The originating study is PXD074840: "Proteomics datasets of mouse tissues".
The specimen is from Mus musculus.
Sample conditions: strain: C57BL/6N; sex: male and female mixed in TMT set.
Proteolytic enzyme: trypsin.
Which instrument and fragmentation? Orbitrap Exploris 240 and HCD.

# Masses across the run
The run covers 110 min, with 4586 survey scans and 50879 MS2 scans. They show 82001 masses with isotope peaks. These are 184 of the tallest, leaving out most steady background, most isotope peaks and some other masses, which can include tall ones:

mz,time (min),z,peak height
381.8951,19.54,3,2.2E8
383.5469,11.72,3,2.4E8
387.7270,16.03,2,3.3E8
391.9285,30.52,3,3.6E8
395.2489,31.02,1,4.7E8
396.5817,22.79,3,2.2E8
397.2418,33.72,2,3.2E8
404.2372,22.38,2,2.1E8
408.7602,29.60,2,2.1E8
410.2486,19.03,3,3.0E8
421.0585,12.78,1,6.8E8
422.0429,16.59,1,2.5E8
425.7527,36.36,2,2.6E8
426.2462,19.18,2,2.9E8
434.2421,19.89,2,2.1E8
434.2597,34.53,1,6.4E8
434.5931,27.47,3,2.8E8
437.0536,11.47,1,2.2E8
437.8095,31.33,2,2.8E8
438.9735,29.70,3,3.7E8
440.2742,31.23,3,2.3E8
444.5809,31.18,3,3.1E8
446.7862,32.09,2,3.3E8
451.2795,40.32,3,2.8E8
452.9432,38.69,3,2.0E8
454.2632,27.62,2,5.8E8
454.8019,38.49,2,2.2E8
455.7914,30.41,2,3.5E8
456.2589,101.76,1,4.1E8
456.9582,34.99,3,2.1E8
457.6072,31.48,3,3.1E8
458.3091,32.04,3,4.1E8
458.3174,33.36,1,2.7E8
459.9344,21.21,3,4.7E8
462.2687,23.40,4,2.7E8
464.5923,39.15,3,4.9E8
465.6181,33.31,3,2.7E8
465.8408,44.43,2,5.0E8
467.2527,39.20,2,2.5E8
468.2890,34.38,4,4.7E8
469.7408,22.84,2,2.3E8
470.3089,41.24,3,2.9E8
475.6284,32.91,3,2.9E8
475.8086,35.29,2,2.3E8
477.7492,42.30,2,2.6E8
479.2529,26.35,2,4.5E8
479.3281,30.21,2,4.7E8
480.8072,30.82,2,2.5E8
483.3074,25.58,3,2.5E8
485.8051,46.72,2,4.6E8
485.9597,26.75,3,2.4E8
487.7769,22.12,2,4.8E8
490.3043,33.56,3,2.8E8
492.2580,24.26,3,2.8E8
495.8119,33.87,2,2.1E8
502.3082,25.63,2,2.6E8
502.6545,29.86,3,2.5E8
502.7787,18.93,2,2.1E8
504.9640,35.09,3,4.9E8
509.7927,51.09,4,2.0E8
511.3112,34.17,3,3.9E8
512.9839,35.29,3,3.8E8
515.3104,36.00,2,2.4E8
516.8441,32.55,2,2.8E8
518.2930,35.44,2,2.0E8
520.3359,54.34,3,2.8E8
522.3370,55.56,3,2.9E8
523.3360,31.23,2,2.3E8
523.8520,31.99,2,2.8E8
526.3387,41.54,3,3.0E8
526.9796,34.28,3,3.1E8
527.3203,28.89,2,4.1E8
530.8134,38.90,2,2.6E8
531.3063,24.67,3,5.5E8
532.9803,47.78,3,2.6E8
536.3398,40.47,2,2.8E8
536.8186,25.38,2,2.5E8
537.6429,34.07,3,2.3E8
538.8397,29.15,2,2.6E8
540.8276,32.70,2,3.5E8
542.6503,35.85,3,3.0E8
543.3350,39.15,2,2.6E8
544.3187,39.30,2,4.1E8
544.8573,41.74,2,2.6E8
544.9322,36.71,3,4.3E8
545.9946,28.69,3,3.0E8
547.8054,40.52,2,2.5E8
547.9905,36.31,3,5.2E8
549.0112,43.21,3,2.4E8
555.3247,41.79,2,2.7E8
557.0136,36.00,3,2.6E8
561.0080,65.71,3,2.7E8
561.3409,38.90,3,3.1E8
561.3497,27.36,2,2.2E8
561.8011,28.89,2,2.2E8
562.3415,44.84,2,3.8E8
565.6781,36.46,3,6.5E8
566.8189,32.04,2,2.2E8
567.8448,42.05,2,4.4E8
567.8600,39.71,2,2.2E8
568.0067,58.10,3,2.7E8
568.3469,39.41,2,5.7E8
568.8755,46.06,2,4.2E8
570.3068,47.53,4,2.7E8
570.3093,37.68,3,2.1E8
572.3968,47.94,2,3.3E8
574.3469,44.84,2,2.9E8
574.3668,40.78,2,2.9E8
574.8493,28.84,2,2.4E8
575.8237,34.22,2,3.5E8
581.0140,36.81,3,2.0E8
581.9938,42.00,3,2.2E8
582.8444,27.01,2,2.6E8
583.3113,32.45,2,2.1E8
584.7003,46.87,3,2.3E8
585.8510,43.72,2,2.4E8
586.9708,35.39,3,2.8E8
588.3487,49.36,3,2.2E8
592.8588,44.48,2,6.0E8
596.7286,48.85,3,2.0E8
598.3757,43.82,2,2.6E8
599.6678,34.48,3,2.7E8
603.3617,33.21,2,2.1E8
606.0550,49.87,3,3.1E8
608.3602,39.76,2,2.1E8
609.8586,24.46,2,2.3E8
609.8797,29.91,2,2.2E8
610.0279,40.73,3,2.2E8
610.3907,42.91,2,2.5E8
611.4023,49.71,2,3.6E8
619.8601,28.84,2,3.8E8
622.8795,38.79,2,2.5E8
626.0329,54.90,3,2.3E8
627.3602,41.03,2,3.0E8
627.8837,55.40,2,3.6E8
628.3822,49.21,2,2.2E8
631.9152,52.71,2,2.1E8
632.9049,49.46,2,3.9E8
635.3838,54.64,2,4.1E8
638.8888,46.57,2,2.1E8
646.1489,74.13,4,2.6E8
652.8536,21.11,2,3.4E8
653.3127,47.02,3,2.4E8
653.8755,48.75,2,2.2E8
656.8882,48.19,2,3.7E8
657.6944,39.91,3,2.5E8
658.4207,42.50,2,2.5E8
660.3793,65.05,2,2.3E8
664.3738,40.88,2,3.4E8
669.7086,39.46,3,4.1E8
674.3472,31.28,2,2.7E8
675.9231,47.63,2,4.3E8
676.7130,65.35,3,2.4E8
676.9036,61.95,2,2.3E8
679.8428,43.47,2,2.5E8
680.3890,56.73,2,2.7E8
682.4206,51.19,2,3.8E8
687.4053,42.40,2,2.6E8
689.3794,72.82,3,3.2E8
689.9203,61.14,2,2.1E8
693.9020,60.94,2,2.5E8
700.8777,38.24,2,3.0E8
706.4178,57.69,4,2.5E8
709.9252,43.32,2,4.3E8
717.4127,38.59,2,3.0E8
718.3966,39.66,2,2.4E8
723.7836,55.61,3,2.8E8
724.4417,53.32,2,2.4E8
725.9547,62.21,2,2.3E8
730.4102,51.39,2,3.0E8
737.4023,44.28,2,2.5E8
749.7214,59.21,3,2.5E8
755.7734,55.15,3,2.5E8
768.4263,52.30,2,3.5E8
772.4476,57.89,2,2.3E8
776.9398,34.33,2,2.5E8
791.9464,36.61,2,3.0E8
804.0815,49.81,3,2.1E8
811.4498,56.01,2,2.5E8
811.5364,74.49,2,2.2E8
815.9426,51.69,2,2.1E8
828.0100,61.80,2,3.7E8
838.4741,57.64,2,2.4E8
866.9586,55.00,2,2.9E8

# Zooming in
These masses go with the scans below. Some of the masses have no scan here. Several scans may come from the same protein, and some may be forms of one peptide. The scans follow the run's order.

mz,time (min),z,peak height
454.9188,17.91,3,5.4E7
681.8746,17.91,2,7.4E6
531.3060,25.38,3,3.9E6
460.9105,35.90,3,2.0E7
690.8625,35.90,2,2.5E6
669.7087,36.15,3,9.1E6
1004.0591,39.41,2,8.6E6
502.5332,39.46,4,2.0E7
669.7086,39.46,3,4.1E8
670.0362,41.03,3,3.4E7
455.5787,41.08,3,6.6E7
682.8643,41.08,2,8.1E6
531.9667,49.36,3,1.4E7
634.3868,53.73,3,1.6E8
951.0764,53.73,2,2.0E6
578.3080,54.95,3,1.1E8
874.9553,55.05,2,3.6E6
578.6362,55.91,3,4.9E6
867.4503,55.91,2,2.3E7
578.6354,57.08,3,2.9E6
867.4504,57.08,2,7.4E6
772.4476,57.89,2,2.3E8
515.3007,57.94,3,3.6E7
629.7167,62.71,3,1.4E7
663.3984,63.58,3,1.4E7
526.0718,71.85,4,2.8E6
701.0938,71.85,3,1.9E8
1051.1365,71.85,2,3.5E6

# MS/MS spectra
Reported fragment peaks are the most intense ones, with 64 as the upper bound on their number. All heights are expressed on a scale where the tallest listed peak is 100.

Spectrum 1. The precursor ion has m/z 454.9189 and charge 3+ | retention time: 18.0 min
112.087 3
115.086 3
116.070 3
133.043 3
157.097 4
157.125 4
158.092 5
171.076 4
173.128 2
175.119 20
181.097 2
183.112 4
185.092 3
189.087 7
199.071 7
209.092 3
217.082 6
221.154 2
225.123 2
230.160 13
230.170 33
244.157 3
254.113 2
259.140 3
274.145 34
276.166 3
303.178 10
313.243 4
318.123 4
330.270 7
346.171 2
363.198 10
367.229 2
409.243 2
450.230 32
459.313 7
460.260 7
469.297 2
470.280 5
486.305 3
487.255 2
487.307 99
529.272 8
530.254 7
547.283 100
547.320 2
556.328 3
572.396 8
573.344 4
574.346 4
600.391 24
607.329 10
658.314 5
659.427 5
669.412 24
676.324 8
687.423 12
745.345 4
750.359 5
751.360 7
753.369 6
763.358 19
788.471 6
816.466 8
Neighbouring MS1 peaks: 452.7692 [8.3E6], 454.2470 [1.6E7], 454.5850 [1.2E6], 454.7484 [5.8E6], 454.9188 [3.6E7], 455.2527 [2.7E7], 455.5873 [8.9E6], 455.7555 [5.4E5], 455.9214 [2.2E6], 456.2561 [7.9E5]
Call: K(tmt)ELSEPSSTR (prob. 70%) / (tmt)-KELSEPSSTR (prob. 30%)
Explained peaks (top candidate): y1 at 175.119 | y2 at 276.166 | y3 at 363.198 | y4 at 450.230 | y5 at 547.283 | y5^2 at 274.145 | y6 at 676.324 | y7 at 763.358 | b2 at 487.307 | b2^2 at 244.157 | b3 at 600.391 | b4 at 687.423 | b5 at 816.466 | y1-NH3 at 158.092 | y2-NH3 at 259.140 | y3-NH3 at 346.171 | y5-H2O at 529.272 | y5-NH3 at 530.254 | y6-H2O at 658.314 | y7-H2O at 745.345 | b2-H2O at 469.297 | b2-NH3 at 470.280 | b4-H2O at 669.412 | a1 at 330.270 | a2 at 459.313 | a3 at 572.396 | a4 at 659.427 | a5 at 788.471 | internal PS-CO at 157.097 | internal ST-H2O at 171.076 | internal PS at 185.092 | internal ST at 189.087 | internal SE-H2O at 199.071 | internal SE at 217.082 | imm(R-NH3) at 112.087 | tag ion at 230.170

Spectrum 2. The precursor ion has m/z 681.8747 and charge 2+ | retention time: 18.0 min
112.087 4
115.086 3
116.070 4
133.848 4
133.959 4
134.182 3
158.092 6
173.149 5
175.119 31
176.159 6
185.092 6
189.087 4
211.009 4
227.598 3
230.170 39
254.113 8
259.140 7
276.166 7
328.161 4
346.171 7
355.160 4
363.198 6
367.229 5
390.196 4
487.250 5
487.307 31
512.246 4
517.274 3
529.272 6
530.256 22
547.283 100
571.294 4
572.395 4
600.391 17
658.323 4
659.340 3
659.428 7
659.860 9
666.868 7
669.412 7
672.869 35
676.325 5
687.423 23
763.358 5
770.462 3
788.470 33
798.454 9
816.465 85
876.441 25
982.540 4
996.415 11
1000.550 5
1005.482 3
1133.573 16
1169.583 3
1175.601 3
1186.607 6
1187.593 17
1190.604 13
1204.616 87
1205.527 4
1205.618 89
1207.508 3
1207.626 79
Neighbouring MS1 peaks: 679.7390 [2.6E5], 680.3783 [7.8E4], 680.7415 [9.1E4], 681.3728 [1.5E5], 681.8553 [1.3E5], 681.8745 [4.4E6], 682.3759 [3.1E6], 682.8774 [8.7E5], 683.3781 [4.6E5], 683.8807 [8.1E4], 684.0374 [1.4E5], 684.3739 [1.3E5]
Call: (tmt)-KELSEPSSTR (prob. 65%) / K(tmt)ELSEPSSTR (prob. 35%)
Explained peaks (top candidate): y1 at 175.119 | y2 at 276.166 | y3 at 363.198 | y5 at 547.283 | y6 at 676.325 | y7 at 763.358 | y8 at 876.441 | y9 at 1005.482 | b2 at 487.307 | b3 at 600.391 | b4 at 687.423 | b5 at 816.465 | b7 at 1000.550 | y1-NH3 at 158.092 | y2-NH3 at 259.140 | y3-NH3 at 346.171 | y5-H2O at 529.272 | y5-NH3 at 530.256 | b4-H2O at 669.412 | b5-H2O at 798.454 | b7-H2O at 982.540 | a3 at 572.395 | a4 at 659.428 | a5 at 788.470 | precursor-H2O^2 at 672.869 | internal PS at 185.092 | internal ST at 189.087 | imm(R-NH3) at 112.087 | tag ion at 230.170

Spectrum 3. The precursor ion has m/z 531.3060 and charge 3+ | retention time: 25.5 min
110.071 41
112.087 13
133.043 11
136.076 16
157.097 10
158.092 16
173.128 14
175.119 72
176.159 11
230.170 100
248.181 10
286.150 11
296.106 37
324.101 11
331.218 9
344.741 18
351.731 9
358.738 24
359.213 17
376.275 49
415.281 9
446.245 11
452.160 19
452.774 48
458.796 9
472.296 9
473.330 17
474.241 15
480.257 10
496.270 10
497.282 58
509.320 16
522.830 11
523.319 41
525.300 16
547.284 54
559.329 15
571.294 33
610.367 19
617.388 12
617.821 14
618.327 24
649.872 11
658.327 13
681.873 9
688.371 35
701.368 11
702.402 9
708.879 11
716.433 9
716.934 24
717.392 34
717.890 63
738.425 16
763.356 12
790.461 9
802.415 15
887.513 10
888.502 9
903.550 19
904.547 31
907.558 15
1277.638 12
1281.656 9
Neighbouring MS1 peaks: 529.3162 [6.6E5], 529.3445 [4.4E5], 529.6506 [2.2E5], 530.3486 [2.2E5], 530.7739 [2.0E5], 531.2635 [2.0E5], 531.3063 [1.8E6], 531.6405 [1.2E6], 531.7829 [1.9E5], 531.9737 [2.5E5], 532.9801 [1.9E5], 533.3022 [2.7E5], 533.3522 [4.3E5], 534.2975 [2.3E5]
Call: (tmt)-K(tmt)ELSEPSSTR (prob. 98%)
Explained peaks: y1 at 175.119 | y5 at 547.284 | y7 at 763.356 | b2^2 at 358.738 | b3^2 at 415.281 | b4^2 at 458.796 | b5^2 at 523.319 | y1-NH3 at 158.092 | b8-H2O^2 at 649.872 | precursor-H2O^3 at 525.300 | imm(R-NH3) at 112.087 | tag ion at 230.170

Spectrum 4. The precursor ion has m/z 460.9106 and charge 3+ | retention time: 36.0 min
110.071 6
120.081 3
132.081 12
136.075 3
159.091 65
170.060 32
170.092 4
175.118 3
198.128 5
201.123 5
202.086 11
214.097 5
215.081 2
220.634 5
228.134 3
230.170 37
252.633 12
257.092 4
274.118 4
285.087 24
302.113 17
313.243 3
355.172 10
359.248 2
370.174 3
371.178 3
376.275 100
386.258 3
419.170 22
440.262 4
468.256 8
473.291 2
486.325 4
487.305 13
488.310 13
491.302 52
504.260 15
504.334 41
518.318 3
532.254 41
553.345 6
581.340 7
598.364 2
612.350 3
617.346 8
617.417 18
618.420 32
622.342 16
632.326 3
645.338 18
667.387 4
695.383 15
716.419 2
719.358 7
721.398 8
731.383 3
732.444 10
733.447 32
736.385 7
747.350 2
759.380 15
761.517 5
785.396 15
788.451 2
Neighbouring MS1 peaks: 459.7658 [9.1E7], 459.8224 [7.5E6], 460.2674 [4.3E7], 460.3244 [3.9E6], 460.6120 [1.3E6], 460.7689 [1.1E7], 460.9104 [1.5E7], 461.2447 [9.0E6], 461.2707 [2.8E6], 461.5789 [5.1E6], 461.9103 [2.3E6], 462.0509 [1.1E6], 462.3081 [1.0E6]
Call: M(ox)RDILNMDK(tmt) (prob. 99%)
Explained peaks: y1 at 376.275 | y2 at 491.302 | y3 at 622.342 | y4 at 736.385 | y8^2 at 617.346 | b3 at 419.170 | b4 at 532.254 | b5 at 645.338 | b6 at 759.380 | y1-NH3 at 359.248 | y2-H2O at 473.291 | y4-NH3 at 719.358 | b3-CH4SO at 355.172 | b4-CH4SO at 468.256 | b5-CH4SO at 581.340 | b6-CH4SO at 695.383 | a4 at 504.260 | a6 at 731.383 | tag ion at 230.170

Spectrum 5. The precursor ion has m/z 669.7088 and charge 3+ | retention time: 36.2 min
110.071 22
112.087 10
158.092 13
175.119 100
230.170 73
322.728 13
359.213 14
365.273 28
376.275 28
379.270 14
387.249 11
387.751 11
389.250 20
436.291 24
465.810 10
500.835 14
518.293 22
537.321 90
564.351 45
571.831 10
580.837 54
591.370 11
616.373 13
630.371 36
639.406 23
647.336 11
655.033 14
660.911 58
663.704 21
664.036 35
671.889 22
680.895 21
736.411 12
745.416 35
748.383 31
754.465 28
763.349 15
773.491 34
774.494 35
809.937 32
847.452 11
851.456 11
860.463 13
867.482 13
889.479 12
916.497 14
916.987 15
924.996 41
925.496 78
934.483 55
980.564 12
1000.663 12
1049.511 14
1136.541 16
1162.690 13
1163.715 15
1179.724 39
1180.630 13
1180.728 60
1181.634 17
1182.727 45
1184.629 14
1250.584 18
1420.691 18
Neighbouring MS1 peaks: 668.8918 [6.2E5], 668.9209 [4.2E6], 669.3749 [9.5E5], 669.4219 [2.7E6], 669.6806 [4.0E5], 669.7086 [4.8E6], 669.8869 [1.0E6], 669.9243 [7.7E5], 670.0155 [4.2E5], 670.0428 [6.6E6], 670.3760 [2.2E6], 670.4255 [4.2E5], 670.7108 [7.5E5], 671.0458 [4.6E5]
Call: (tmt)-K(tmt)GLNSDSVTEETLR (prob. 99%)
Explained peaks: y1 at 175.119 | y3 at 389.250 | y4 at 518.293 | y5 at 647.336 | y6 at 748.383 | y7 at 847.452 | y8 at 934.483 | y9 at 1049.511 | y10 at 1136.541 | y11 at 1250.584 | y13 at 1420.691 | b2^2 at 322.728 | b3^2 at 379.270 | b4^2 at 436.291 | b6^2 at 537.321 | b7^2 at 580.837 | b8^2 at 630.371 | b9^2 at 680.895 | b10^2 at 745.416 | b11^2 at 809.937 | b12^2 at 860.463 | y1-NH3 at 158.092 | b7-H2O^2 at 571.831 | b9-H2O^2 at 671.889 | b10-H2O^2 at 736.411 | b12-H2O^2 at 851.456 | precursor-H2O^3 at 663.704 | precursor-NH3^3 at 664.036 | imm(R-NH3) at 112.087 | tag ion at 230.170

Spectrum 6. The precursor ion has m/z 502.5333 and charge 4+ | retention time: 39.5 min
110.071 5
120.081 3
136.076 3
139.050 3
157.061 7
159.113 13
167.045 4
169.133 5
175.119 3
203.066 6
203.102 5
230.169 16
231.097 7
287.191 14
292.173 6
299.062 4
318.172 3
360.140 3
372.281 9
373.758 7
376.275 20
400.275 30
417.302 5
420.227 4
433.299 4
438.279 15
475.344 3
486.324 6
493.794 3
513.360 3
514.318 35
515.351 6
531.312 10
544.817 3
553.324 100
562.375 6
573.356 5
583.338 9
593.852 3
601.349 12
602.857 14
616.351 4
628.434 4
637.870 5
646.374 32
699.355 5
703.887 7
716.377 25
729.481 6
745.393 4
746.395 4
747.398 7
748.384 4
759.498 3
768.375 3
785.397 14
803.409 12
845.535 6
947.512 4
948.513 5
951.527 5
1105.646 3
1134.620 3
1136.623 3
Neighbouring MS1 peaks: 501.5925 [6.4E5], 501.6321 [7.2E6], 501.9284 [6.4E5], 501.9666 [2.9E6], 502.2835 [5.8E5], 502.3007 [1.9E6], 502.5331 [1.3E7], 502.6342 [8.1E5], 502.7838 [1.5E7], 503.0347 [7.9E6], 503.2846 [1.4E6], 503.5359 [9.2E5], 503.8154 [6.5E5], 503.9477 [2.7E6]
Call: (tmt)-GLNSDSVTEETLRK(tmt) (prob. 99%)
Explained peaks: y1 at 376.275 | y4^2 at 373.758 | y5^2 at 438.279 | y7 at 1105.646 | y7^2 at 553.324 | y8^2 at 602.857 | y9^2 at 646.374 | y10^2 at 703.887 | y11^2 at 747.398 | b1 at 287.191 | b2 at 400.275 | b3 at 514.318 | b4 at 601.349 | b5 at 716.377 | b6 at 803.409 | y2-NH3 at 515.351 | y3-NH3 at 628.434 | y4-NH3 at 729.481 | y6-H2O^2 at 493.794 | y8-H2O^2 at 593.852 | b4-H2O at 583.338 | b5-NH3 at 699.355 | b6-H2O at 785.397 | a2 at 372.281 | a3 at 486.324 | a4 at 573.356 | internal SD at 203.066 | internal TE-CO at 203.102 | internal TE at 231.097 | internal TEE at 360.140 | tag ion at 230.169

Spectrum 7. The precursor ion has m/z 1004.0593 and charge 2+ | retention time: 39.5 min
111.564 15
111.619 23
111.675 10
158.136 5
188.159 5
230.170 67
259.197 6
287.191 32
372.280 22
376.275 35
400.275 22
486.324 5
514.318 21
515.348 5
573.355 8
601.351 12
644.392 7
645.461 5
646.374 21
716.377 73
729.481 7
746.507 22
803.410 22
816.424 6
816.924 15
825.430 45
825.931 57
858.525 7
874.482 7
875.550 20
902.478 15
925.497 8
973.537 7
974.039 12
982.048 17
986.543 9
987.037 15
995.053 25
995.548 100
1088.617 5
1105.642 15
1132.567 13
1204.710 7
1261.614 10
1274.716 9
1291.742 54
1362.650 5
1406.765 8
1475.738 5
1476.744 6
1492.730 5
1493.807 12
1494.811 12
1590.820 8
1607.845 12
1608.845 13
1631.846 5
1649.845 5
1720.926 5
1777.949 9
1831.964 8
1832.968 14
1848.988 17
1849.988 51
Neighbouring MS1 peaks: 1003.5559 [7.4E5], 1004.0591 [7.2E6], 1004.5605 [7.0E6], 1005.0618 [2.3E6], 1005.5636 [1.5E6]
Same neutral mass as scan 6, at another charge and at about the same time. Recurring here: that scan's b2, b3, b4, b5, b6, y1, y7 and y9^2.
Call: (tmt)-GLNSDSVTEETLRK(tmt) (prob. 99%)
Explained peaks: y1 at 376.275 | y3 at 645.461 | y4 at 746.507 | y5 at 875.550 | y7 at 1105.642 | y8 at 1204.710 | y9 at 1291.742 | y9^2 at 646.374 | y10 at 1406.765 | y11 at 1493.807 | y12 at 1607.845 | y13 at 1720.926 | b1 at 287.191 | b2 at 400.275 | b3 at 514.318 | b4 at 601.351 | b5 at 716.377 | b6 at 803.410 | b7 at 902.478 | b9 at 1132.567 | b10 at 1261.614 | b11 at 1362.650 | b12 at 1475.738 | b13 at 1631.846 | b13^2 at 816.424 | y2-NH3 at 515.348 | y4-NH3 at 729.481 | y5-NH3 at 858.525 | y7-NH3 at 1088.617 | y9-NH3 at 1274.716 | y12-NH3 at 1590.820 | a1 at 259.197 | a2 at 372.280 | a3 at 486.324 | a4 at 573.355 | a7 at 874.482 | precursor-H2O^2 at 995.053 | precursor-NH3^2 at 995.548 | tag ion at 230.170 | b12 iso1 at 1476.744 | y11 iso1 at 1494.811 | y12 iso1 at 1608.845

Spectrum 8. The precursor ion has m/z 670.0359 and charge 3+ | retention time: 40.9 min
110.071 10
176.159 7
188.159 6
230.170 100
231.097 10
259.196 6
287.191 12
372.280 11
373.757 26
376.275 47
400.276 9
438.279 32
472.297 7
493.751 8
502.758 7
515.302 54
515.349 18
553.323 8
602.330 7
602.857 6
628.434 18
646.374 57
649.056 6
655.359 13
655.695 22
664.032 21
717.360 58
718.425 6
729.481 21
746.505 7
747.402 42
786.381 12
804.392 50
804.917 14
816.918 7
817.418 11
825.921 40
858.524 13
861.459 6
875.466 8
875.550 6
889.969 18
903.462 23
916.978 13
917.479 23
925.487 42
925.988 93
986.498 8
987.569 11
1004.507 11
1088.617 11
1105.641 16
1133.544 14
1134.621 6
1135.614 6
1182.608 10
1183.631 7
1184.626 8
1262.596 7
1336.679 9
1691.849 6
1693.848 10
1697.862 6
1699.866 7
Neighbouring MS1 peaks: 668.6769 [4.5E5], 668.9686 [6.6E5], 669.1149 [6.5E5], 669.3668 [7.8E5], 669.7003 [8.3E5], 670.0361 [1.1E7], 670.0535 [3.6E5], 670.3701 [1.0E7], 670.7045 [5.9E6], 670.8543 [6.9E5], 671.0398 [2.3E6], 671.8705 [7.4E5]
Against scan 6, the neutral mass is about 0.98 Da heavier. Shared peaks include scan 6's y1, y4^2, y5^2, y7, y7^2, y8^2, y9^2 and y11^2. Shifted by that mass: scan 6's b3 to 515.302, b4 to 602.330, b5 to 717.360, b6 to 804.392.
Call: (tmt)-GLN(deam)SDSVTEETLRK(tmt) (prob. 99%)
Explained peaks: y1 at 376.275 | y4 at 746.505 | y4^2 at 373.757 | y5 at 875.550 | y5^2 at 438.279 | y7 at 1105.641 | y7^2 at 553.323 | y8^2 at 602.857 | y9^2 at 646.374 | y11^2 at 747.402 | y12^2 at 804.917 | y13^2 at 861.459 | b1 at 287.191 | b2 at 400.276 | b3 at 515.302 | b4 at 602.330 | b5 at 717.360 | b6 at 804.392 | b7 at 903.462 | b8 at 1004.507 | b9 at 1133.544 | b10 at 1262.596 | b13^2 at 816.918 | y2-NH3 at 515.349 | y3-NH3 at 628.434 | y4-NH3 at 729.481 | y5-NH3 at 858.524 | y6-NH3 at 987.569 | y7-NH3 at 1088.617 | b6-H2O at 786.381 | b8-H2O at 986.498 | a1 at 259.196 | a2 at 372.280 | a7 at 875.466 | precursor-H2O^3 at 664.032 | internal TE at 231.097 | tag ion at 230.170 | b13^2 iso1 at 817.418

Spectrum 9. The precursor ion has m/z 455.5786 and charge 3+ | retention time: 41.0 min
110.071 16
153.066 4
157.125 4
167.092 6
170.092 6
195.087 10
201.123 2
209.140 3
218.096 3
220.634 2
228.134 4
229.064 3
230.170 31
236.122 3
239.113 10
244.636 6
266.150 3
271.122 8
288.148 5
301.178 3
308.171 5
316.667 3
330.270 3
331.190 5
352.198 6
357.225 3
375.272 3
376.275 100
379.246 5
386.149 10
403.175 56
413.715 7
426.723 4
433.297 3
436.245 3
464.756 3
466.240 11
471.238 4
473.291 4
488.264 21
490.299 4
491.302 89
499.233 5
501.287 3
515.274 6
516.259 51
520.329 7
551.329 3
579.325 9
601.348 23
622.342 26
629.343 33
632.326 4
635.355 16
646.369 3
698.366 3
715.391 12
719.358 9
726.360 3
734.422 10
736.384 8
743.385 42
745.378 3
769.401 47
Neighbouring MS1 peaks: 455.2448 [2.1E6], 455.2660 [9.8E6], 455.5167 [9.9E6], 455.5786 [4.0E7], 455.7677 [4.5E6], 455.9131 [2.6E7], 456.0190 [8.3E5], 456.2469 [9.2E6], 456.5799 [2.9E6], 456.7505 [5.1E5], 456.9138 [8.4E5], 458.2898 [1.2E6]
Against scan 4, the neutral mass is about 16.00 Da lighter. Shared peaks include scan 4's y1, y2, y3 and y4. Shifted by that mass: that scan's b3 to 403.175, b4 to 516.259, b5 to 629.343, b6 to 743.385.
Call: MRDILNMDK(tmt) (prob. 99%)
Explained peaks: y1 at 376.275 | y2 at 491.302 | y3 at 622.342 | y4 at 736.384 | b2 at 288.148 | b3 at 403.175 | b4 at 516.259 | b5 at 629.343 | b6 at 743.385 | y2-H2O at 473.291 | y4-NH3 at 719.358 | b2-NH3 at 271.122 | b3-NH3 at 386.149 | b4-NH3 at 499.233 | b6-NH3 at 726.360 | a4 at 488.264 | a5 at 601.348 | a6 at 715.391 | internal LN at 228.134 | tag ion at 230.170

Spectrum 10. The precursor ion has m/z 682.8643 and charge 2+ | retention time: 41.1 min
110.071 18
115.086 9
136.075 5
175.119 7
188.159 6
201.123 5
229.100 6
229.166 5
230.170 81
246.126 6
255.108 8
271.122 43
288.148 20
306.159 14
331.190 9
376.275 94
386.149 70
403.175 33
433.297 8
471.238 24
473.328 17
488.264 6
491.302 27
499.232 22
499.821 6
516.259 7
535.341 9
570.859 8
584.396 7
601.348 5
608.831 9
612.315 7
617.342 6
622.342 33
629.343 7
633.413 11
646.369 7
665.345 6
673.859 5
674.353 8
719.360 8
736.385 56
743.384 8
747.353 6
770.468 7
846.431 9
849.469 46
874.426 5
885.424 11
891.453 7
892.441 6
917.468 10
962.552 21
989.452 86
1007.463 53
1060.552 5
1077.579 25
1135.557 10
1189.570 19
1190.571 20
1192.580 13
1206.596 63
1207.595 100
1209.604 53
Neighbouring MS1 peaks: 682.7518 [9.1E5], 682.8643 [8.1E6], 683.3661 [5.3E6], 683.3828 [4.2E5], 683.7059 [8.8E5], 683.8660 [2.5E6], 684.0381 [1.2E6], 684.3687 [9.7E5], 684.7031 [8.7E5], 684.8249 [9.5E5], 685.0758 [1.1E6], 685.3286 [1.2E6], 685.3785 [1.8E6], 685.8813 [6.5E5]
Same neutral mass as scan 9, at another charge and at about the same time. The peaks in common include that scan's b3, b4, b5, b6, y1, y2, y3 and y4.
Call: MRDILNMDK(tmt) (prob. 99%)
Explained peaks: y1 at 376.275 | y2 at 491.302 | y3 at 622.342 | y4 at 736.385 | y5 at 849.469 | y6 at 962.552 | y7 at 1077.579 | y8^2 at 617.342 | b2 at 288.148 | b3 at 403.175 | b4 at 516.259 | b5 at 629.343 | b6 at 743.384 | b7 at 874.426 | b8 at 989.452 | y4-NH3 at 719.360 | y7-NH3 at 1060.552 | y8-NH3^2 at 608.831 | b2-NH3 at 271.122 | b3-NH3 at 386.149 | b4-NH3 at 499.232 | b5-NH3 at 612.315 | a4 at 488.264 | a5 at 601.348 | a7 at 846.431 | precursor-H2O^2 at 673.859 | precursor-NH3^2 at 674.353 | tag ion at 230.170

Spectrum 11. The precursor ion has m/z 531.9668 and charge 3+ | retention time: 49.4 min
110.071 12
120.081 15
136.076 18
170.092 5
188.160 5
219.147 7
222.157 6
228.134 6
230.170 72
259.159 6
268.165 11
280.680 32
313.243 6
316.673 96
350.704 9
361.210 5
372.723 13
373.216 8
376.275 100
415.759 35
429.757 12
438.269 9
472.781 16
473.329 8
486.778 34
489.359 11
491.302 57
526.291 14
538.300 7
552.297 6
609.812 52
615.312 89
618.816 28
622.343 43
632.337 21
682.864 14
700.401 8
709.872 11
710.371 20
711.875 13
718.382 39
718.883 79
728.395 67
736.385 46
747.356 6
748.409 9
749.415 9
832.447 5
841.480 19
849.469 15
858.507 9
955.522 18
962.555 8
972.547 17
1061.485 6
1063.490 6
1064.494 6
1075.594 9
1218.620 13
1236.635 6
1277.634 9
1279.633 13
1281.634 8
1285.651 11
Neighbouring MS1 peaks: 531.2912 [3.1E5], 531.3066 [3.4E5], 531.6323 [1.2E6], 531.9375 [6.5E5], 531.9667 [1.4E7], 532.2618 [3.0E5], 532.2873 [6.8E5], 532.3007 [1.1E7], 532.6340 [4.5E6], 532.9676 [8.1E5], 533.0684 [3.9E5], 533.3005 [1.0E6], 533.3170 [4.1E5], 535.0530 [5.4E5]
Compared with scan 10, this peptide measures about 229.16 Da heavier. Shared peaks include that scan's y1, y2, y3, y4, y5 and y6. Moved by the same mass: that scan's b3 to 632.337, b5 to 858.507, b6 to 972.547, b8 to 1218.620.
Call: (tmt)-MRDILNMDK(tmt) (prob. 99%)
Explained peaks: y1 at 376.275 | y2 at 491.302 | y3 at 622.343 | y4 at 736.385 | y5 at 849.469 | y6 at 962.555 | b1 at 361.210 | b2^2 at 259.159 | b3 at 632.337 | b3^2 at 316.673 | b4^2 at 373.216 | b5 at 858.507 | b5^2 at 429.757 | b6 at 972.547 | b6^2 at 486.778 | b7^2 at 552.297 | b8 at 1218.620 | b8^2 at 609.812 | y4-H2O at 718.382 | y5-NH3 at 832.447 | b3-NH3 at 615.312 | b4-NH3 at 728.395 | b5-NH3 at 841.480 | b6-NH3 at 955.522 | precursor-NH3^3 at 526.291 | internal LN at 228.134 | tag ion at 230.170

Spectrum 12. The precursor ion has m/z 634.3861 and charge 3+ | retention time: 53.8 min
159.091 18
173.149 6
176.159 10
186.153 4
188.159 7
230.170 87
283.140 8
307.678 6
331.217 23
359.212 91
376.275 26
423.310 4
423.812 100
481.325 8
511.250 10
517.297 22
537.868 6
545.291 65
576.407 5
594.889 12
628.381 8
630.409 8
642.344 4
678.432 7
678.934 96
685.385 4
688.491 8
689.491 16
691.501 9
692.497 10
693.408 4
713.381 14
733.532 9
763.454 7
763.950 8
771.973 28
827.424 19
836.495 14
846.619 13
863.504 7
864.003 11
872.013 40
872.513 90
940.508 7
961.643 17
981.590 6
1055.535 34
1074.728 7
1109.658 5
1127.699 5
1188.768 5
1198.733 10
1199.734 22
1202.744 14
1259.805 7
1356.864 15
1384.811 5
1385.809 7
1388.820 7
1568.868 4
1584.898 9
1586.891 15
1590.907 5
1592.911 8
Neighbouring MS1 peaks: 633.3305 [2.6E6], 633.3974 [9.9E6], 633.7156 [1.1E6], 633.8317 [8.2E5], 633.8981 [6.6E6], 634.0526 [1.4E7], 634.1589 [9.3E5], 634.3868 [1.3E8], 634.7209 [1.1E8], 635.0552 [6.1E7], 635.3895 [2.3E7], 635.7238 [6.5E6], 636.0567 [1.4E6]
Call: (tmt)-EWPANLDLK(tmt)K(tmt) (prob. 99%)
Explained peaks: y1 at 376.275 | y2 at 733.532 | y3 at 846.619 | y3^2 at 423.812 | y4 at 961.643 | y4^2 at 481.325 | y5 at 1074.728 | y5^2 at 537.868 | y6 at 1188.768 | y6^2 at 594.889 | y7 at 1259.805 | y7^2 at 630.409 | y8 at 1356.864 | y8^2 at 678.934 | y9^2 at 771.973 | b1 at 359.212 | b2 at 545.291 | b3 at 642.344 | b4 at 713.381 | b5 at 827.424 | b6 at 940.508 | b7 at 1055.535 | a1 at 331.217 | a2 at 517.297 | a4 at 685.385 | precursor-H2O^3 at 628.381 | internal PAN at 283.140 | internal PANLD at 511.250 | imm(W) at 159.091 | tag ion at 230.170

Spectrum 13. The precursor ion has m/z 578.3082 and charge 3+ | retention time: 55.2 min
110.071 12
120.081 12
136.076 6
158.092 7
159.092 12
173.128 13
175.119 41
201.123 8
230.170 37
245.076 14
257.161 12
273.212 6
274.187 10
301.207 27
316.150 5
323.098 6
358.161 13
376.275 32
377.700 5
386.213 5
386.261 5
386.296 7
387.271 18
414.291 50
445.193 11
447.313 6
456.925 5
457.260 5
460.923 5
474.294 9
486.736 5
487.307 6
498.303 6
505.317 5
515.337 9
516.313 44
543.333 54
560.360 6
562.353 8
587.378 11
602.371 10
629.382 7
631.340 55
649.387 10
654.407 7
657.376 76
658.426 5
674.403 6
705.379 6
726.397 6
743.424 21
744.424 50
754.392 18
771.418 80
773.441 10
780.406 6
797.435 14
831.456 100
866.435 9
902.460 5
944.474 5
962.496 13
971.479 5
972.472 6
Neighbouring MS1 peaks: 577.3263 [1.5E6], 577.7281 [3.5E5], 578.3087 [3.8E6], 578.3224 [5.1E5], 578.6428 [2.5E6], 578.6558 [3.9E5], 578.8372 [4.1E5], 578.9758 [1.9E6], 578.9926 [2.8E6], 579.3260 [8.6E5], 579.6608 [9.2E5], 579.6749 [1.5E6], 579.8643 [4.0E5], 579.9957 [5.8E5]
Call: (tmt)-ALENNMSLDEIVR (prob. 99%)
Explained peaks: y1 at 175.119 | y2 at 274.187 | y3 at 387.271 | y4 at 516.313 | y5 at 631.340 | y6 at 744.424 | y7 at 831.456 | y8 at 962.496 | b1 at 301.207 | b2 at 414.291 | b3 at 543.333 | b4 at 657.376 | b5 at 771.418 | b6 at 902.460 | y1-NH3 at 158.092 | y2-NH3 at 257.161 | y4-H2O at 498.303 | b5-NH3 at 754.392 | b7-H2O at 971.479 | b7-NH3 at 972.472 | a1 at 273.212 | a2 at 386.296 | a3 at 515.337 | a4 at 629.382 | a5 at 743.424 | internal SL-CO at 173.128 | internal SL at 201.123 | internal DE at 245.076 | internal SLD at 316.150 | internal LDE at 358.161 | internal SLDE at 445.193 | tag ion at 230.170

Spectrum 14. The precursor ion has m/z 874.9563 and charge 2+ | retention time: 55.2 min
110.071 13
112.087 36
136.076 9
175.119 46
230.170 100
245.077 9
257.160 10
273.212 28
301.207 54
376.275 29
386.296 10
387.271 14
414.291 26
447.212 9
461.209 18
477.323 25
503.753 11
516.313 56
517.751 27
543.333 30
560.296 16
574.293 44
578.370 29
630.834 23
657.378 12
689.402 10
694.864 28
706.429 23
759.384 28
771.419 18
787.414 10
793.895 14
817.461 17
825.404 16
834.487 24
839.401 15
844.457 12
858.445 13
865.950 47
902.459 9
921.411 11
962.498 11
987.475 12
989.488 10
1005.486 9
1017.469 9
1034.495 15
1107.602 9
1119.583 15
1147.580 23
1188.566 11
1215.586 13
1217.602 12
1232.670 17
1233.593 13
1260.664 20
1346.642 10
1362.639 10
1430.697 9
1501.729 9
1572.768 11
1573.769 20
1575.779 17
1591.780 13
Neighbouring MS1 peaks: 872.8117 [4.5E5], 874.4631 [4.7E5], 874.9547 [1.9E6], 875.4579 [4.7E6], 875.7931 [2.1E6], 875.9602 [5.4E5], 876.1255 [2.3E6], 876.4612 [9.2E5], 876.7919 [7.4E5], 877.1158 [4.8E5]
Against scan 13, the neutral mass is about 16.00 Da heavier. The peaks in common include that scan's b1, b2, b3, b4, b5, y1, y3 and y4.
Call: (tmt)-ALENNM(ox)SLDEIVR (prob. 99%)
Explained peaks: y1 at 175.119 | y3 at 387.271 | y4 at 516.313 | b1 at 301.207 | b2 at 414.291 | b3 at 543.333 | b4 at 657.378 | b5 at 771.419 | b7 at 1005.486 | b9 at 1233.593 | b10 at 1362.639 | y2-NH3 at 257.160 | y10-H2O at 1188.566 | y12-H2O at 1430.697 | b7-H2O at 987.475 | b9-H2O at 1215.586 | a1 at 273.212 | a2 at 386.296 | precursor-H2O^2 at 865.950 | imm(R-NH3) at 112.087 | tag ion at 230.170

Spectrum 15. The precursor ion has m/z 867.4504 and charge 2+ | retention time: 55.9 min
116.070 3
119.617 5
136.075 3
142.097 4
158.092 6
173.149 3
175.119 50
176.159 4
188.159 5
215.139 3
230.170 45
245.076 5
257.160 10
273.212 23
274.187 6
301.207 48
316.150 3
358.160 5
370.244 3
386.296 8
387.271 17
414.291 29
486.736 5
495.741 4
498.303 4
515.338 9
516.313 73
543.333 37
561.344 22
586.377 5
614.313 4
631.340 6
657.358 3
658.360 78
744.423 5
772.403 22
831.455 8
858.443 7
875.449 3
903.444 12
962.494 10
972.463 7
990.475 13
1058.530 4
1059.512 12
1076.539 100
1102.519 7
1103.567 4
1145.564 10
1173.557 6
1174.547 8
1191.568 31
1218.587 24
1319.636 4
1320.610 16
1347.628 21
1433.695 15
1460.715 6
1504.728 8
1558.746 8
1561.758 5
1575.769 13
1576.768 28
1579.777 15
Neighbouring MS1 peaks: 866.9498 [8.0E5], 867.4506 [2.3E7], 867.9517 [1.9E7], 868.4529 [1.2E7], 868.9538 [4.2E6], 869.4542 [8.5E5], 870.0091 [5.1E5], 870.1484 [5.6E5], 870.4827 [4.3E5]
Against scan 13, this peptide measures about 0.98 Da heavier. Shared peaks include that scan's y1, y2, y3, y4, y5, y6, y7 and y8. Moved by the same mass: that scan's b4 to 658.360, b5 to 772.403, b6 to 903.444.
Call: (tmt)-ALEN(deam)NMSLDEIVR (prob. 99%)
Explained peaks: y1 at 175.119 | y2 at 274.187 | y3 at 387.271 | y4 at 516.313 | y5 at 631.340 | y6 at 744.423 | y7 at 831.455 | y8 at 962.494 | y9 at 1076.539 | y10 at 1191.568 | y11 at 1320.610 | y12 at 1433.695 | b1 at 301.207 | b2 at 414.291 | b3 at 543.333 | b4 at 658.360 | b5 at 772.403 | b6 at 903.444 | b7 at 990.475 | b8 at 1103.567 | b9 at 1218.587 | b10 at 1347.628 | b11 at 1460.715 | y1-NH3 at 158.092 | y2-NH3 at 257.160 | y3-NH3 at 370.244 | y4-H2O at 498.303 | y5-NH3 at 614.313 | y9-H2O at 1058.530 | y9-NH3 at 1059.512 | y10-H2O at 1173.557 | y10-NH3 at 1174.547 | b7-H2O at 972.463 | a1 at 273.212 | a2 at 386.296 | a3 at 515.338 | a6 at 875.449 | a10 at 1319.636 | precursor-H2O^2 at 858.443 | internal EN(deam) at 245.076 | internal SLD at 316.150 | internal LEN(deam) at 358.160 | tag ion at 230.170

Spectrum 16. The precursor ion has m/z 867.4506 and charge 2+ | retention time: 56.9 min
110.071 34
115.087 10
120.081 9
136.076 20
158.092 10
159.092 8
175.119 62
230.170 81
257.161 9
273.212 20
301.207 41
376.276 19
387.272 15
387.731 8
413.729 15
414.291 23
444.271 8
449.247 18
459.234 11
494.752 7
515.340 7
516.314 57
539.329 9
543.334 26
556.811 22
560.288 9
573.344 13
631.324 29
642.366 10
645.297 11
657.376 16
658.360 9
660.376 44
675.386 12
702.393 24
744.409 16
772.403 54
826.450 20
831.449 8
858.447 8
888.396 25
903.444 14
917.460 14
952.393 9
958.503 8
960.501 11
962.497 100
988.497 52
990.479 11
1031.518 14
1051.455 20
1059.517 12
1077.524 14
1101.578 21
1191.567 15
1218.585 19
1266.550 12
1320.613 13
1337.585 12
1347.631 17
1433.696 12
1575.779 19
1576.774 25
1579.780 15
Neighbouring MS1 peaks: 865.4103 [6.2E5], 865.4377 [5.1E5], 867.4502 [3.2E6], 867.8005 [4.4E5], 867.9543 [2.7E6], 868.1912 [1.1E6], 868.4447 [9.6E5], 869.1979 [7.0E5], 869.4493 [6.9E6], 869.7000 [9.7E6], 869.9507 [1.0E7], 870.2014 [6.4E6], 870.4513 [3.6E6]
The same precursor as scan 15. A modification may sit on another residue here, which would move the fragments between the two sites. Shared peaks include that scan's y1, y3, y4, y7, y8, y10, y11 and y12.
Call: (tmt)-ALENN(deam)MSLDEIVR (prob. 98%)
Explained peaks: y1 at 175.119 | y3 at 387.272 | y4 at 516.314 | y7 at 831.449 | y8 at 962.497 | y9 at 1077.524 | y10 at 1191.567 | y11 at 1320.613 | y12 at 1433.696 | b1 at 301.207 | b2 at 414.291 | b3 at 543.334 | b4 at 657.376 | b5 at 772.403 | b6 at 903.444 | b7 at 990.479 | b9 at 1218.585 | b10 at 1347.631 | y1-NH3 at 158.092 | y2-NH3 at 257.161 | y9-H2O at 1059.517 | a1 at 273.212 | a3 at 515.340 | a5 at 744.409 | precursor-H2O^2 at 858.447 | tag ion at 230.170

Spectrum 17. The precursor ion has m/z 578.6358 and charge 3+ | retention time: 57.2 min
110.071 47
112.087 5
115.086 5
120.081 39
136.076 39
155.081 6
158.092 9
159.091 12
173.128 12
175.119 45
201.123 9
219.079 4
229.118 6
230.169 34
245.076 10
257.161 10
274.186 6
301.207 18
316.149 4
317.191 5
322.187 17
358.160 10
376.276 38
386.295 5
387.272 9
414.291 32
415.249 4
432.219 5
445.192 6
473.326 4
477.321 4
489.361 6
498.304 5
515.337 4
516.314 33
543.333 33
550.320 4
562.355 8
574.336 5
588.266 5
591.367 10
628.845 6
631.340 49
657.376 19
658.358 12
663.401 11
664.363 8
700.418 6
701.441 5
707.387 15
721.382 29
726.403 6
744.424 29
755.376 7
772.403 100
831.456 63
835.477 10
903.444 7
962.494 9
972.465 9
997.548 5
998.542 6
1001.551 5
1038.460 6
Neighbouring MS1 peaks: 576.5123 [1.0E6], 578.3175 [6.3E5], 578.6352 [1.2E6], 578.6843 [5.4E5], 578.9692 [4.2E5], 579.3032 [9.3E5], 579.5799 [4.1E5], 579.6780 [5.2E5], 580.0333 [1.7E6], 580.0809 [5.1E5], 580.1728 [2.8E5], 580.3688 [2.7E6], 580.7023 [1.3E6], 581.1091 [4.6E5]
Same neutral mass as scan 15, at another charge. A modification may sit on another residue here, which would move the fragments between the two sites. Shared peaks include that scan's y1, y2, y3, y4, y5, y6, y7 and y8.
Call: (tmt)-ALENN(deam)MSLDEIVR (prob. 85%) / (tmt)-ALEN(deam)NMSLDEIVR (prob. 10%)
Explained peaks (top candidate): y1 at 175.119 | y2 at 274.186 | y3 at 387.272 | y4 at 516.314 | y5 at 631.340 | y6 at 744.424 | y7 at 831.456 | y8 at 962.494 | b1 at 301.207 | b2 at 414.291 | b3 at 543.333 | b4 at 657.376 | b5 at 772.403 | b6 at 903.444 | y1-NH3 at 158.092 | y2-NH3 at 257.161 | y4-H2O at 498.304 | b5-NH3 at 755.376 | b7-H2O at 972.465 | a2 at 386.295 | a3 at 515.337 | internal SL-CO at 173.128 | internal SL at 201.123 | internal MS at 219.079 | internal LD at 229.118 | internal DE at 245.076 | internal SLD at 316.149 | internal LDE at 358.160 | internal SLDE at 445.192 | imm(R-NH3) at 112.087 | tag ion at 230.169

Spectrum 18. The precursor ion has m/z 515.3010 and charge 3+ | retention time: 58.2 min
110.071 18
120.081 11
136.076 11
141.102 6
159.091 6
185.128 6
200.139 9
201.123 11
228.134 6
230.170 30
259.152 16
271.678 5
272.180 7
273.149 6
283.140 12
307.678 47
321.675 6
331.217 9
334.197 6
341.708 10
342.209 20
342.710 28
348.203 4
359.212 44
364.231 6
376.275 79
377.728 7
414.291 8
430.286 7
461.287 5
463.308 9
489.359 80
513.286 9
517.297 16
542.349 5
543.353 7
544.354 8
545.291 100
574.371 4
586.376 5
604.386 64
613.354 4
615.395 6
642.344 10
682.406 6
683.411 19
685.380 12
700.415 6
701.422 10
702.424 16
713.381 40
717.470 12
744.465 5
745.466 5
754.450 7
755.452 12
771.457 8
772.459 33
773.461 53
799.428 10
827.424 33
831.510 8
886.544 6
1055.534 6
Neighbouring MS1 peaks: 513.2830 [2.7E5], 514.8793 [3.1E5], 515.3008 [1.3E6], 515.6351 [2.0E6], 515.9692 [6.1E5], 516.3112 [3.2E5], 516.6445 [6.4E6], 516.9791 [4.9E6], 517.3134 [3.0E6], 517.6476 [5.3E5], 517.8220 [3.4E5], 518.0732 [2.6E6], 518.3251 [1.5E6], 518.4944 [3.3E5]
Relative to scan 12, the neutral mass is about 357.26 Da lighter. The peaks in common include that scan's b1, b2, b3, b4, b5, b7 and y1. Shifted by that mass: that scan's y3 to 489.359 (y2 here), y4 to 604.386 (y3 here), y5 to 717.470 (y4 here), y6 to 831.510 (y5 here).
Call: (tmt)-EWPANLDLK(tmt) (prob. 99%)
Explained peaks: y1 at 376.275 | y2 at 489.359 | y3 at 604.386 | y4 at 717.470 | y5 at 831.510 | b1 at 359.212 | b2 at 545.291 | b3 at 642.344 | b4 at 713.381 | b5 at 827.424 | b7 at 1055.534 | y3-H2O at 586.376 | a1 at 331.217 | a2 at 517.297 | a5 at 799.428 | internal NL-CO at 200.139 | internal NL at 228.134 | internal PAN at 283.140 | imm(W) at 159.091 | tag ion at 230.170

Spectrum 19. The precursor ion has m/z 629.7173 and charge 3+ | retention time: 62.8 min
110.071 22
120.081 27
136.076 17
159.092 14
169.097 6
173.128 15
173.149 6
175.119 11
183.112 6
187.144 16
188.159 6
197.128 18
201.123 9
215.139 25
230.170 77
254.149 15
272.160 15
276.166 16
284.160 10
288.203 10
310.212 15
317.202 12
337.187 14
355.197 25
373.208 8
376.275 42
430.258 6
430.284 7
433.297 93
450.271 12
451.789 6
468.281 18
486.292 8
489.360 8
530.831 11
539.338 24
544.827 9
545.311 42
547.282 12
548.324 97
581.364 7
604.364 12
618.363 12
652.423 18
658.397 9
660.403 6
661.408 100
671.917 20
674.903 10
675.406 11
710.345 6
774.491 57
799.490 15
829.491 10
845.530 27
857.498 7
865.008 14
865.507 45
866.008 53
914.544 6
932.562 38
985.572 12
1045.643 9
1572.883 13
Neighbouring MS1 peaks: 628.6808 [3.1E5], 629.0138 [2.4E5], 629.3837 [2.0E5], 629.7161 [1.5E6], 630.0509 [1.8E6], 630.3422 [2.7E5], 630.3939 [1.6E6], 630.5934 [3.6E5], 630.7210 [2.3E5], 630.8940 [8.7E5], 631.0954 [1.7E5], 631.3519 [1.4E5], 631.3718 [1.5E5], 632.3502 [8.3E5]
Call: (tmt)-SIDK(tmt)WFLYK(tmt) (prob. 99%)
Explained peaks: y1 at 376.275 | y2 at 539.338 | y3 at 652.423 | y4 at 799.490 | y5 at 985.572 | y6^2 at 671.917 | b1 at 317.202 | b2 at 430.284 | b3 at 545.311 | b4^2 at 451.789 | b5^2 at 544.827 | b6^2 at 618.363 | b7^2 at 674.903 | imm(F) at 120.081 | imm(Y) at 136.076 | imm(W) at 159.092 | tag ion at 230.170 | b7^2 iso1 at 675.406

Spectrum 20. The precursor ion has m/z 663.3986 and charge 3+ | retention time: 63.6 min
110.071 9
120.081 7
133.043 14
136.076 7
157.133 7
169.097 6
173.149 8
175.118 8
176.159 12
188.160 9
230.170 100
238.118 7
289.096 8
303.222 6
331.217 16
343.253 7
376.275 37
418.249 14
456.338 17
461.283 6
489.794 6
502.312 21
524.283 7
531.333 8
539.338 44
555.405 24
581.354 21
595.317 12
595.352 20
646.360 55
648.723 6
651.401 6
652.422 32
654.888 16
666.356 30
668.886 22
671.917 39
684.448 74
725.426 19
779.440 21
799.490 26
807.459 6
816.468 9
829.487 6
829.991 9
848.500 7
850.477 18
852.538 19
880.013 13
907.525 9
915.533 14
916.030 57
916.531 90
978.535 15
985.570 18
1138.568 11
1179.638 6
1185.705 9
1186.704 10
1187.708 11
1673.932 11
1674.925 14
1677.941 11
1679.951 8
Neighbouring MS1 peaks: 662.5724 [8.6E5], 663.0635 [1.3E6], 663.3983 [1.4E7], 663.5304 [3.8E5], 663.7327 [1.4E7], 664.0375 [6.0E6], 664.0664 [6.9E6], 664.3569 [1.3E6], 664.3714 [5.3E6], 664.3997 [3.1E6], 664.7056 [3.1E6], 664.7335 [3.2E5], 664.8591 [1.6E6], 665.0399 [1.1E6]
Compared with scan 19, the neutral mass is about 101.04 Da heavier. The peaks in common include scan 19's y1, y2, y3, y4, y5 and y6^2. Shifted by that mass, divided by the ion's charge: scan 19's b1 to 418.249 (b2 here), b2 to 531.333 (b3 here), b3 to 646.360 (b4 here), b4^2 to 502.312 (b5^2 here), b5^2 to 595.352 (b6^2 here).
Call: (tmt)-TSIDK(tmt)WFLYK(tmt) (prob. 99%)
Explained peaks: y1 at 376.275 | y2 at 539.338 | y3 at 652.422 | y4 at 799.490 | y5 at 985.570 | y6^2 at 671.917 | y9^2 at 829.487 | b1 at 331.217 | b2 at 418.249 | b3 at 531.333 | b4 at 646.360 | b5^2 at 502.312 | b6^2 at 595.352 | b7^2 at 668.886 | b8^2 at 725.426 | a1 at 303.222 | imm(F) at 120.081 | imm(Y) at 136.076 | tag ion at 230.170 | y9^2 iso1 at 829.991

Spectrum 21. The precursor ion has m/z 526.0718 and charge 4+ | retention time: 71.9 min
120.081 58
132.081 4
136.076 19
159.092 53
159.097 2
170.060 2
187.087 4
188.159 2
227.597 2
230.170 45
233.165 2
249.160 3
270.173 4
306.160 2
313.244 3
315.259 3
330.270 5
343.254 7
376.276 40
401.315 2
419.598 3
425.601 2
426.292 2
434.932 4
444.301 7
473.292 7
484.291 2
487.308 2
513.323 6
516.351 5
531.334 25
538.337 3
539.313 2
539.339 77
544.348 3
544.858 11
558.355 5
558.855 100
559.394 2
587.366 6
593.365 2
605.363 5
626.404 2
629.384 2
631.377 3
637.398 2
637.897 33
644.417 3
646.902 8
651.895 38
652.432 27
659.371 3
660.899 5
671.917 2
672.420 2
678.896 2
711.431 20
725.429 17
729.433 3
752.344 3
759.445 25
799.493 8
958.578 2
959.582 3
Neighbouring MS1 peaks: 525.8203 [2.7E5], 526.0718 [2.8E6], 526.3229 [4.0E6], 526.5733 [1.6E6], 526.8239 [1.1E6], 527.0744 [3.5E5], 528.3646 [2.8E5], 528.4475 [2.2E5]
Compared with scan 20, the neutral mass is about 113.08 Da heavier. The peaks in common include scan 20's y1, y2, y4 and y6^2. Moved by the same mass, divided by the ion's charge: that scan's b1 to 444.301 (b2 here), b2 to 531.334 (b3 here), b3 to 644.417 (b4 here), b4 to 759.445 (b5 here), b5^2 to 558.855 (b6^2 here).
Call: (tmt)-LTSIDK(tmt)WFLYK(tmt) (prob. 99%)
Explained peaks: y1 at 376.276 | y2 at 539.339 | y2^2 at 270.173 | y4 at 799.493 | y6^2 at 671.917 | y7^2 at 729.433 | b1 at 343.254 | b2 at 444.301 | b3 at 531.334 | b4 at 644.417 | b5 at 759.445 | b6^2 at 558.855 | b7^2 at 651.895 | b8^2 at 725.429 | b2-H2O at 426.292 | b3-H2O at 513.323 | b4-H2O at 626.404 | a1 at 315.259 | internal DK(tmt) at 473.292 | internal K(tmt)W-CO at 516.351 | internal K(tmt)W at 544.348 | internal DK(tmt)W at 659.371 | imm(F) at 120.081 | imm(Y) at 136.076 | imm(W) at 159.092 | tag ion at 230.170 | y6^2 iso1 at 672.420

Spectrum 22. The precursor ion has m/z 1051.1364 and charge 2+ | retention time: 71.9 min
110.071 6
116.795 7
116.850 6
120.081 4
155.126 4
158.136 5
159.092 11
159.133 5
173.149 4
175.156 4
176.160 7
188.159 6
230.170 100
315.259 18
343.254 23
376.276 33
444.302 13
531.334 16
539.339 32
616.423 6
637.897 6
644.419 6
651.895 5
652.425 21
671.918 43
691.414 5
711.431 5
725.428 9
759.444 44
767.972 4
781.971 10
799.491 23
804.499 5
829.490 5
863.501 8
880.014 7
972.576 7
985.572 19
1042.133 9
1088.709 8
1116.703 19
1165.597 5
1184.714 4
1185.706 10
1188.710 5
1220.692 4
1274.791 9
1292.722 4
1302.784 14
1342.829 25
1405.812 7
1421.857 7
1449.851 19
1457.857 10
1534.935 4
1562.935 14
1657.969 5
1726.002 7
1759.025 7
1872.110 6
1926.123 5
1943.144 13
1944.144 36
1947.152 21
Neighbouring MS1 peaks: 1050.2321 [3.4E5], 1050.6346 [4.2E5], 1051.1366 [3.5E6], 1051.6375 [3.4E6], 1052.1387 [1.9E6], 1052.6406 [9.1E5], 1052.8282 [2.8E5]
Same neutral mass as scan 21, at another charge and at about the same time. Shared peaks include that scan's b4, b5, b7^2, b8^2, y1, y2, y4 and y6^2.
Call: (tmt)-LTSIDK(tmt)WFLYK(tmt) (prob. 99%)
Explained peaks: y1 at 376.276 | y2 at 539.339 | y3 at 652.425 | y4 at 799.491 | y5 at 985.572 | y6 at 1342.829 | y6^2 at 671.918 | y7 at 1457.857 | y9 at 1657.969 | y9^2 at 829.490 | y10 at 1759.025 | y10^2 at 880.014 | b1 at 343.254 | b2 at 444.302 | b3 at 531.334 | b4 at 644.419 | b5 at 759.444 | b6 at 1116.703 | b7 at 1302.784 | b7^2 at 651.895 | b8 at 1449.851 | b8^2 at 725.428 | b9 at 1562.935 | b9^2 at 781.971 | b10 at 1726.002 | b10^2 at 863.501 | a1 at 315.259 | a4 at 616.423 | a6 at 1088.709 | a7 at 1274.791 | a8 at 1421.857 | a9 at 1534.935 | precursor-H2O^2 at 1042.133 | internal K(tmt)WF at 691.414 | internal K(tmt)WFL at 804.499 | imm(F) at 120.081 | imm(W) at 159.092 | tag ion at 230.170

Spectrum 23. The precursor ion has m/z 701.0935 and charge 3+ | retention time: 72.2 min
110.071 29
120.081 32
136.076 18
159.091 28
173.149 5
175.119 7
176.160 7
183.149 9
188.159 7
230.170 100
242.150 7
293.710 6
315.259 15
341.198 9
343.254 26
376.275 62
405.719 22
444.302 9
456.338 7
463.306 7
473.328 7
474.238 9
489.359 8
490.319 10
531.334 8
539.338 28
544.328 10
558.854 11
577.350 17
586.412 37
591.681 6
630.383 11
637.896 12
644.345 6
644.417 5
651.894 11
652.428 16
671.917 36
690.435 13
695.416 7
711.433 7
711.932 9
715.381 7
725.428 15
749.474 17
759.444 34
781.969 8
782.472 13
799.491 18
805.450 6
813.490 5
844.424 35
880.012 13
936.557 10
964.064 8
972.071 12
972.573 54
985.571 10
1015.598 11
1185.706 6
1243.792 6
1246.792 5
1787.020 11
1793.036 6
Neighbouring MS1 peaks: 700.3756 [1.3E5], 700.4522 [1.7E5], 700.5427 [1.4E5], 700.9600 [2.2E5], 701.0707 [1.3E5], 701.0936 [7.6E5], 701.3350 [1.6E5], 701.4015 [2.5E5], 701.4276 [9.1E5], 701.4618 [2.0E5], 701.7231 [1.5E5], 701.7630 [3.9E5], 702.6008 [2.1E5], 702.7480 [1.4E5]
Same neutral mass as scan 22, at another charge and at about the same time. The peaks in common include scan 22's b9^2, y1, y2, y3, y4, y5, y6^2 and y10^2.
Call: (tmt)-LTSIDK(tmt)WFLYK(tmt) (prob. 99%)
Explained peaks: y1 at 376.275 | y2 at 539.338 | y3 at 652.428 | y4 at 799.491 | y5 at 985.571 | y6^2 at 671.917 | y10^2 at 880.012 | b1 at 343.254 | b2 at 444.302 | b3 at 531.334 | b4 at 644.417 | b5 at 759.444 | b6^2 at 558.854 | b7^2 at 651.894 | b8^2 at 725.428 | b9^2 at 781.969 | y4-NH3 at 782.472 | a1 at 315.259 | precursor-NH3^3 at 695.416 | imm(F) at 120.081 | imm(Y) at 136.076 | imm(W) at 159.091 | tag ion at 230.170

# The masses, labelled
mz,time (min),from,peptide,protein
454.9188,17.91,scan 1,K(tmt)ELSEPSSTR (site uncertain),Cps1
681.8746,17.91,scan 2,(tmt)-KELSEPSSTR (site uncertain),Cps1
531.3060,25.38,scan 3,(tmt)-K(tmt)ELSEPSSTR,Cps1
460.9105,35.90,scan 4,M(ox)RDILNMDK(tmt),Cps1
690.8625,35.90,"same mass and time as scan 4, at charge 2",M(ox)RDILNMDK(tmt),Cps1
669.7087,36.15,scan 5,(tmt)-K(tmt)GLNSDSVTEETLR,Cps1
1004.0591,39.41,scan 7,(tmt)-GLNSDSVTEETLRK(tmt),Cps1
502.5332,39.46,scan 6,(tmt)-GLNSDSVTEETLRK(tmt),Cps1
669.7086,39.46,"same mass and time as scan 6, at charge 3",(tmt)-GLNSDSVTEETLRK(tmt),Cps1
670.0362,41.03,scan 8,(tmt)-GLN(deam)SDSVTEETLRK(tmt),Cps1
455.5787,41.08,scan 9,MRDILNMDK(tmt),Cps1
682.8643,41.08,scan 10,MRDILNMDK(tmt),Cps1
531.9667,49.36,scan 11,(tmt)-MRDILNMDK(tmt),Cps1
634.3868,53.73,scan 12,(tmt)-EWPANLDLK(tmt)K(tmt),Cps1
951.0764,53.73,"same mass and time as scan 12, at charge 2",(tmt)-EWPANLDLK(tmt)K(tmt),Cps1
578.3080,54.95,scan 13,(tmt)-ALENNMSLDEIVR,Cps1
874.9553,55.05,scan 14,(tmt)-ALENNM(ox)SLDEIVR,Cps1
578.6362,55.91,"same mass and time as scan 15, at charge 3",(tmt)-ALEN(deam)NMSLDEIVR,Cps1
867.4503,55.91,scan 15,(tmt)-ALEN(deam)NMSLDEIVR,Cps1
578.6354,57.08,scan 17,(tmt)-ALENN(deam)MSLDEIVR (site uncertain),Cps1
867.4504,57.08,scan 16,(tmt)-ALENN(deam)MSLDEIVR,Cps1
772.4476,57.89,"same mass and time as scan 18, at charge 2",(tmt)-EWPANLDLK(tmt),Cps1
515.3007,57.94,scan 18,(tmt)-EWPANLDLK(tmt),Cps1
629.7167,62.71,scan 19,(tmt)-SIDK(tmt)WFLYK(tmt),Cps1
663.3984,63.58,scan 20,(tmt)-TSIDK(tmt)WFLYK(tmt),Cps1
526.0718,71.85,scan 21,(tmt)-LTSIDK(tmt)WFLYK(tmt),Cps1
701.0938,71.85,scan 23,(tmt)-LTSIDK(tmt)WFLYK(tmt),Cps1
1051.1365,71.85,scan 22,(tmt)-LTSIDK(tmt)WFLYK(tmt),Cps1

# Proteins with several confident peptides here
- Scans 1, 2, 3, 4, 5, 6, 7, 8, 9, 10, 11, 12, 13, 14, 15, 16, 17, 18, 19, 20, 21, 22 and 23: 10 peptides of Carbamoyl-phosphate synthase [ammonia], mitochondrial (Cps1, Q8C196). These scans cover residues 832-850, 857-889 and 892-906 of its 1500 residues.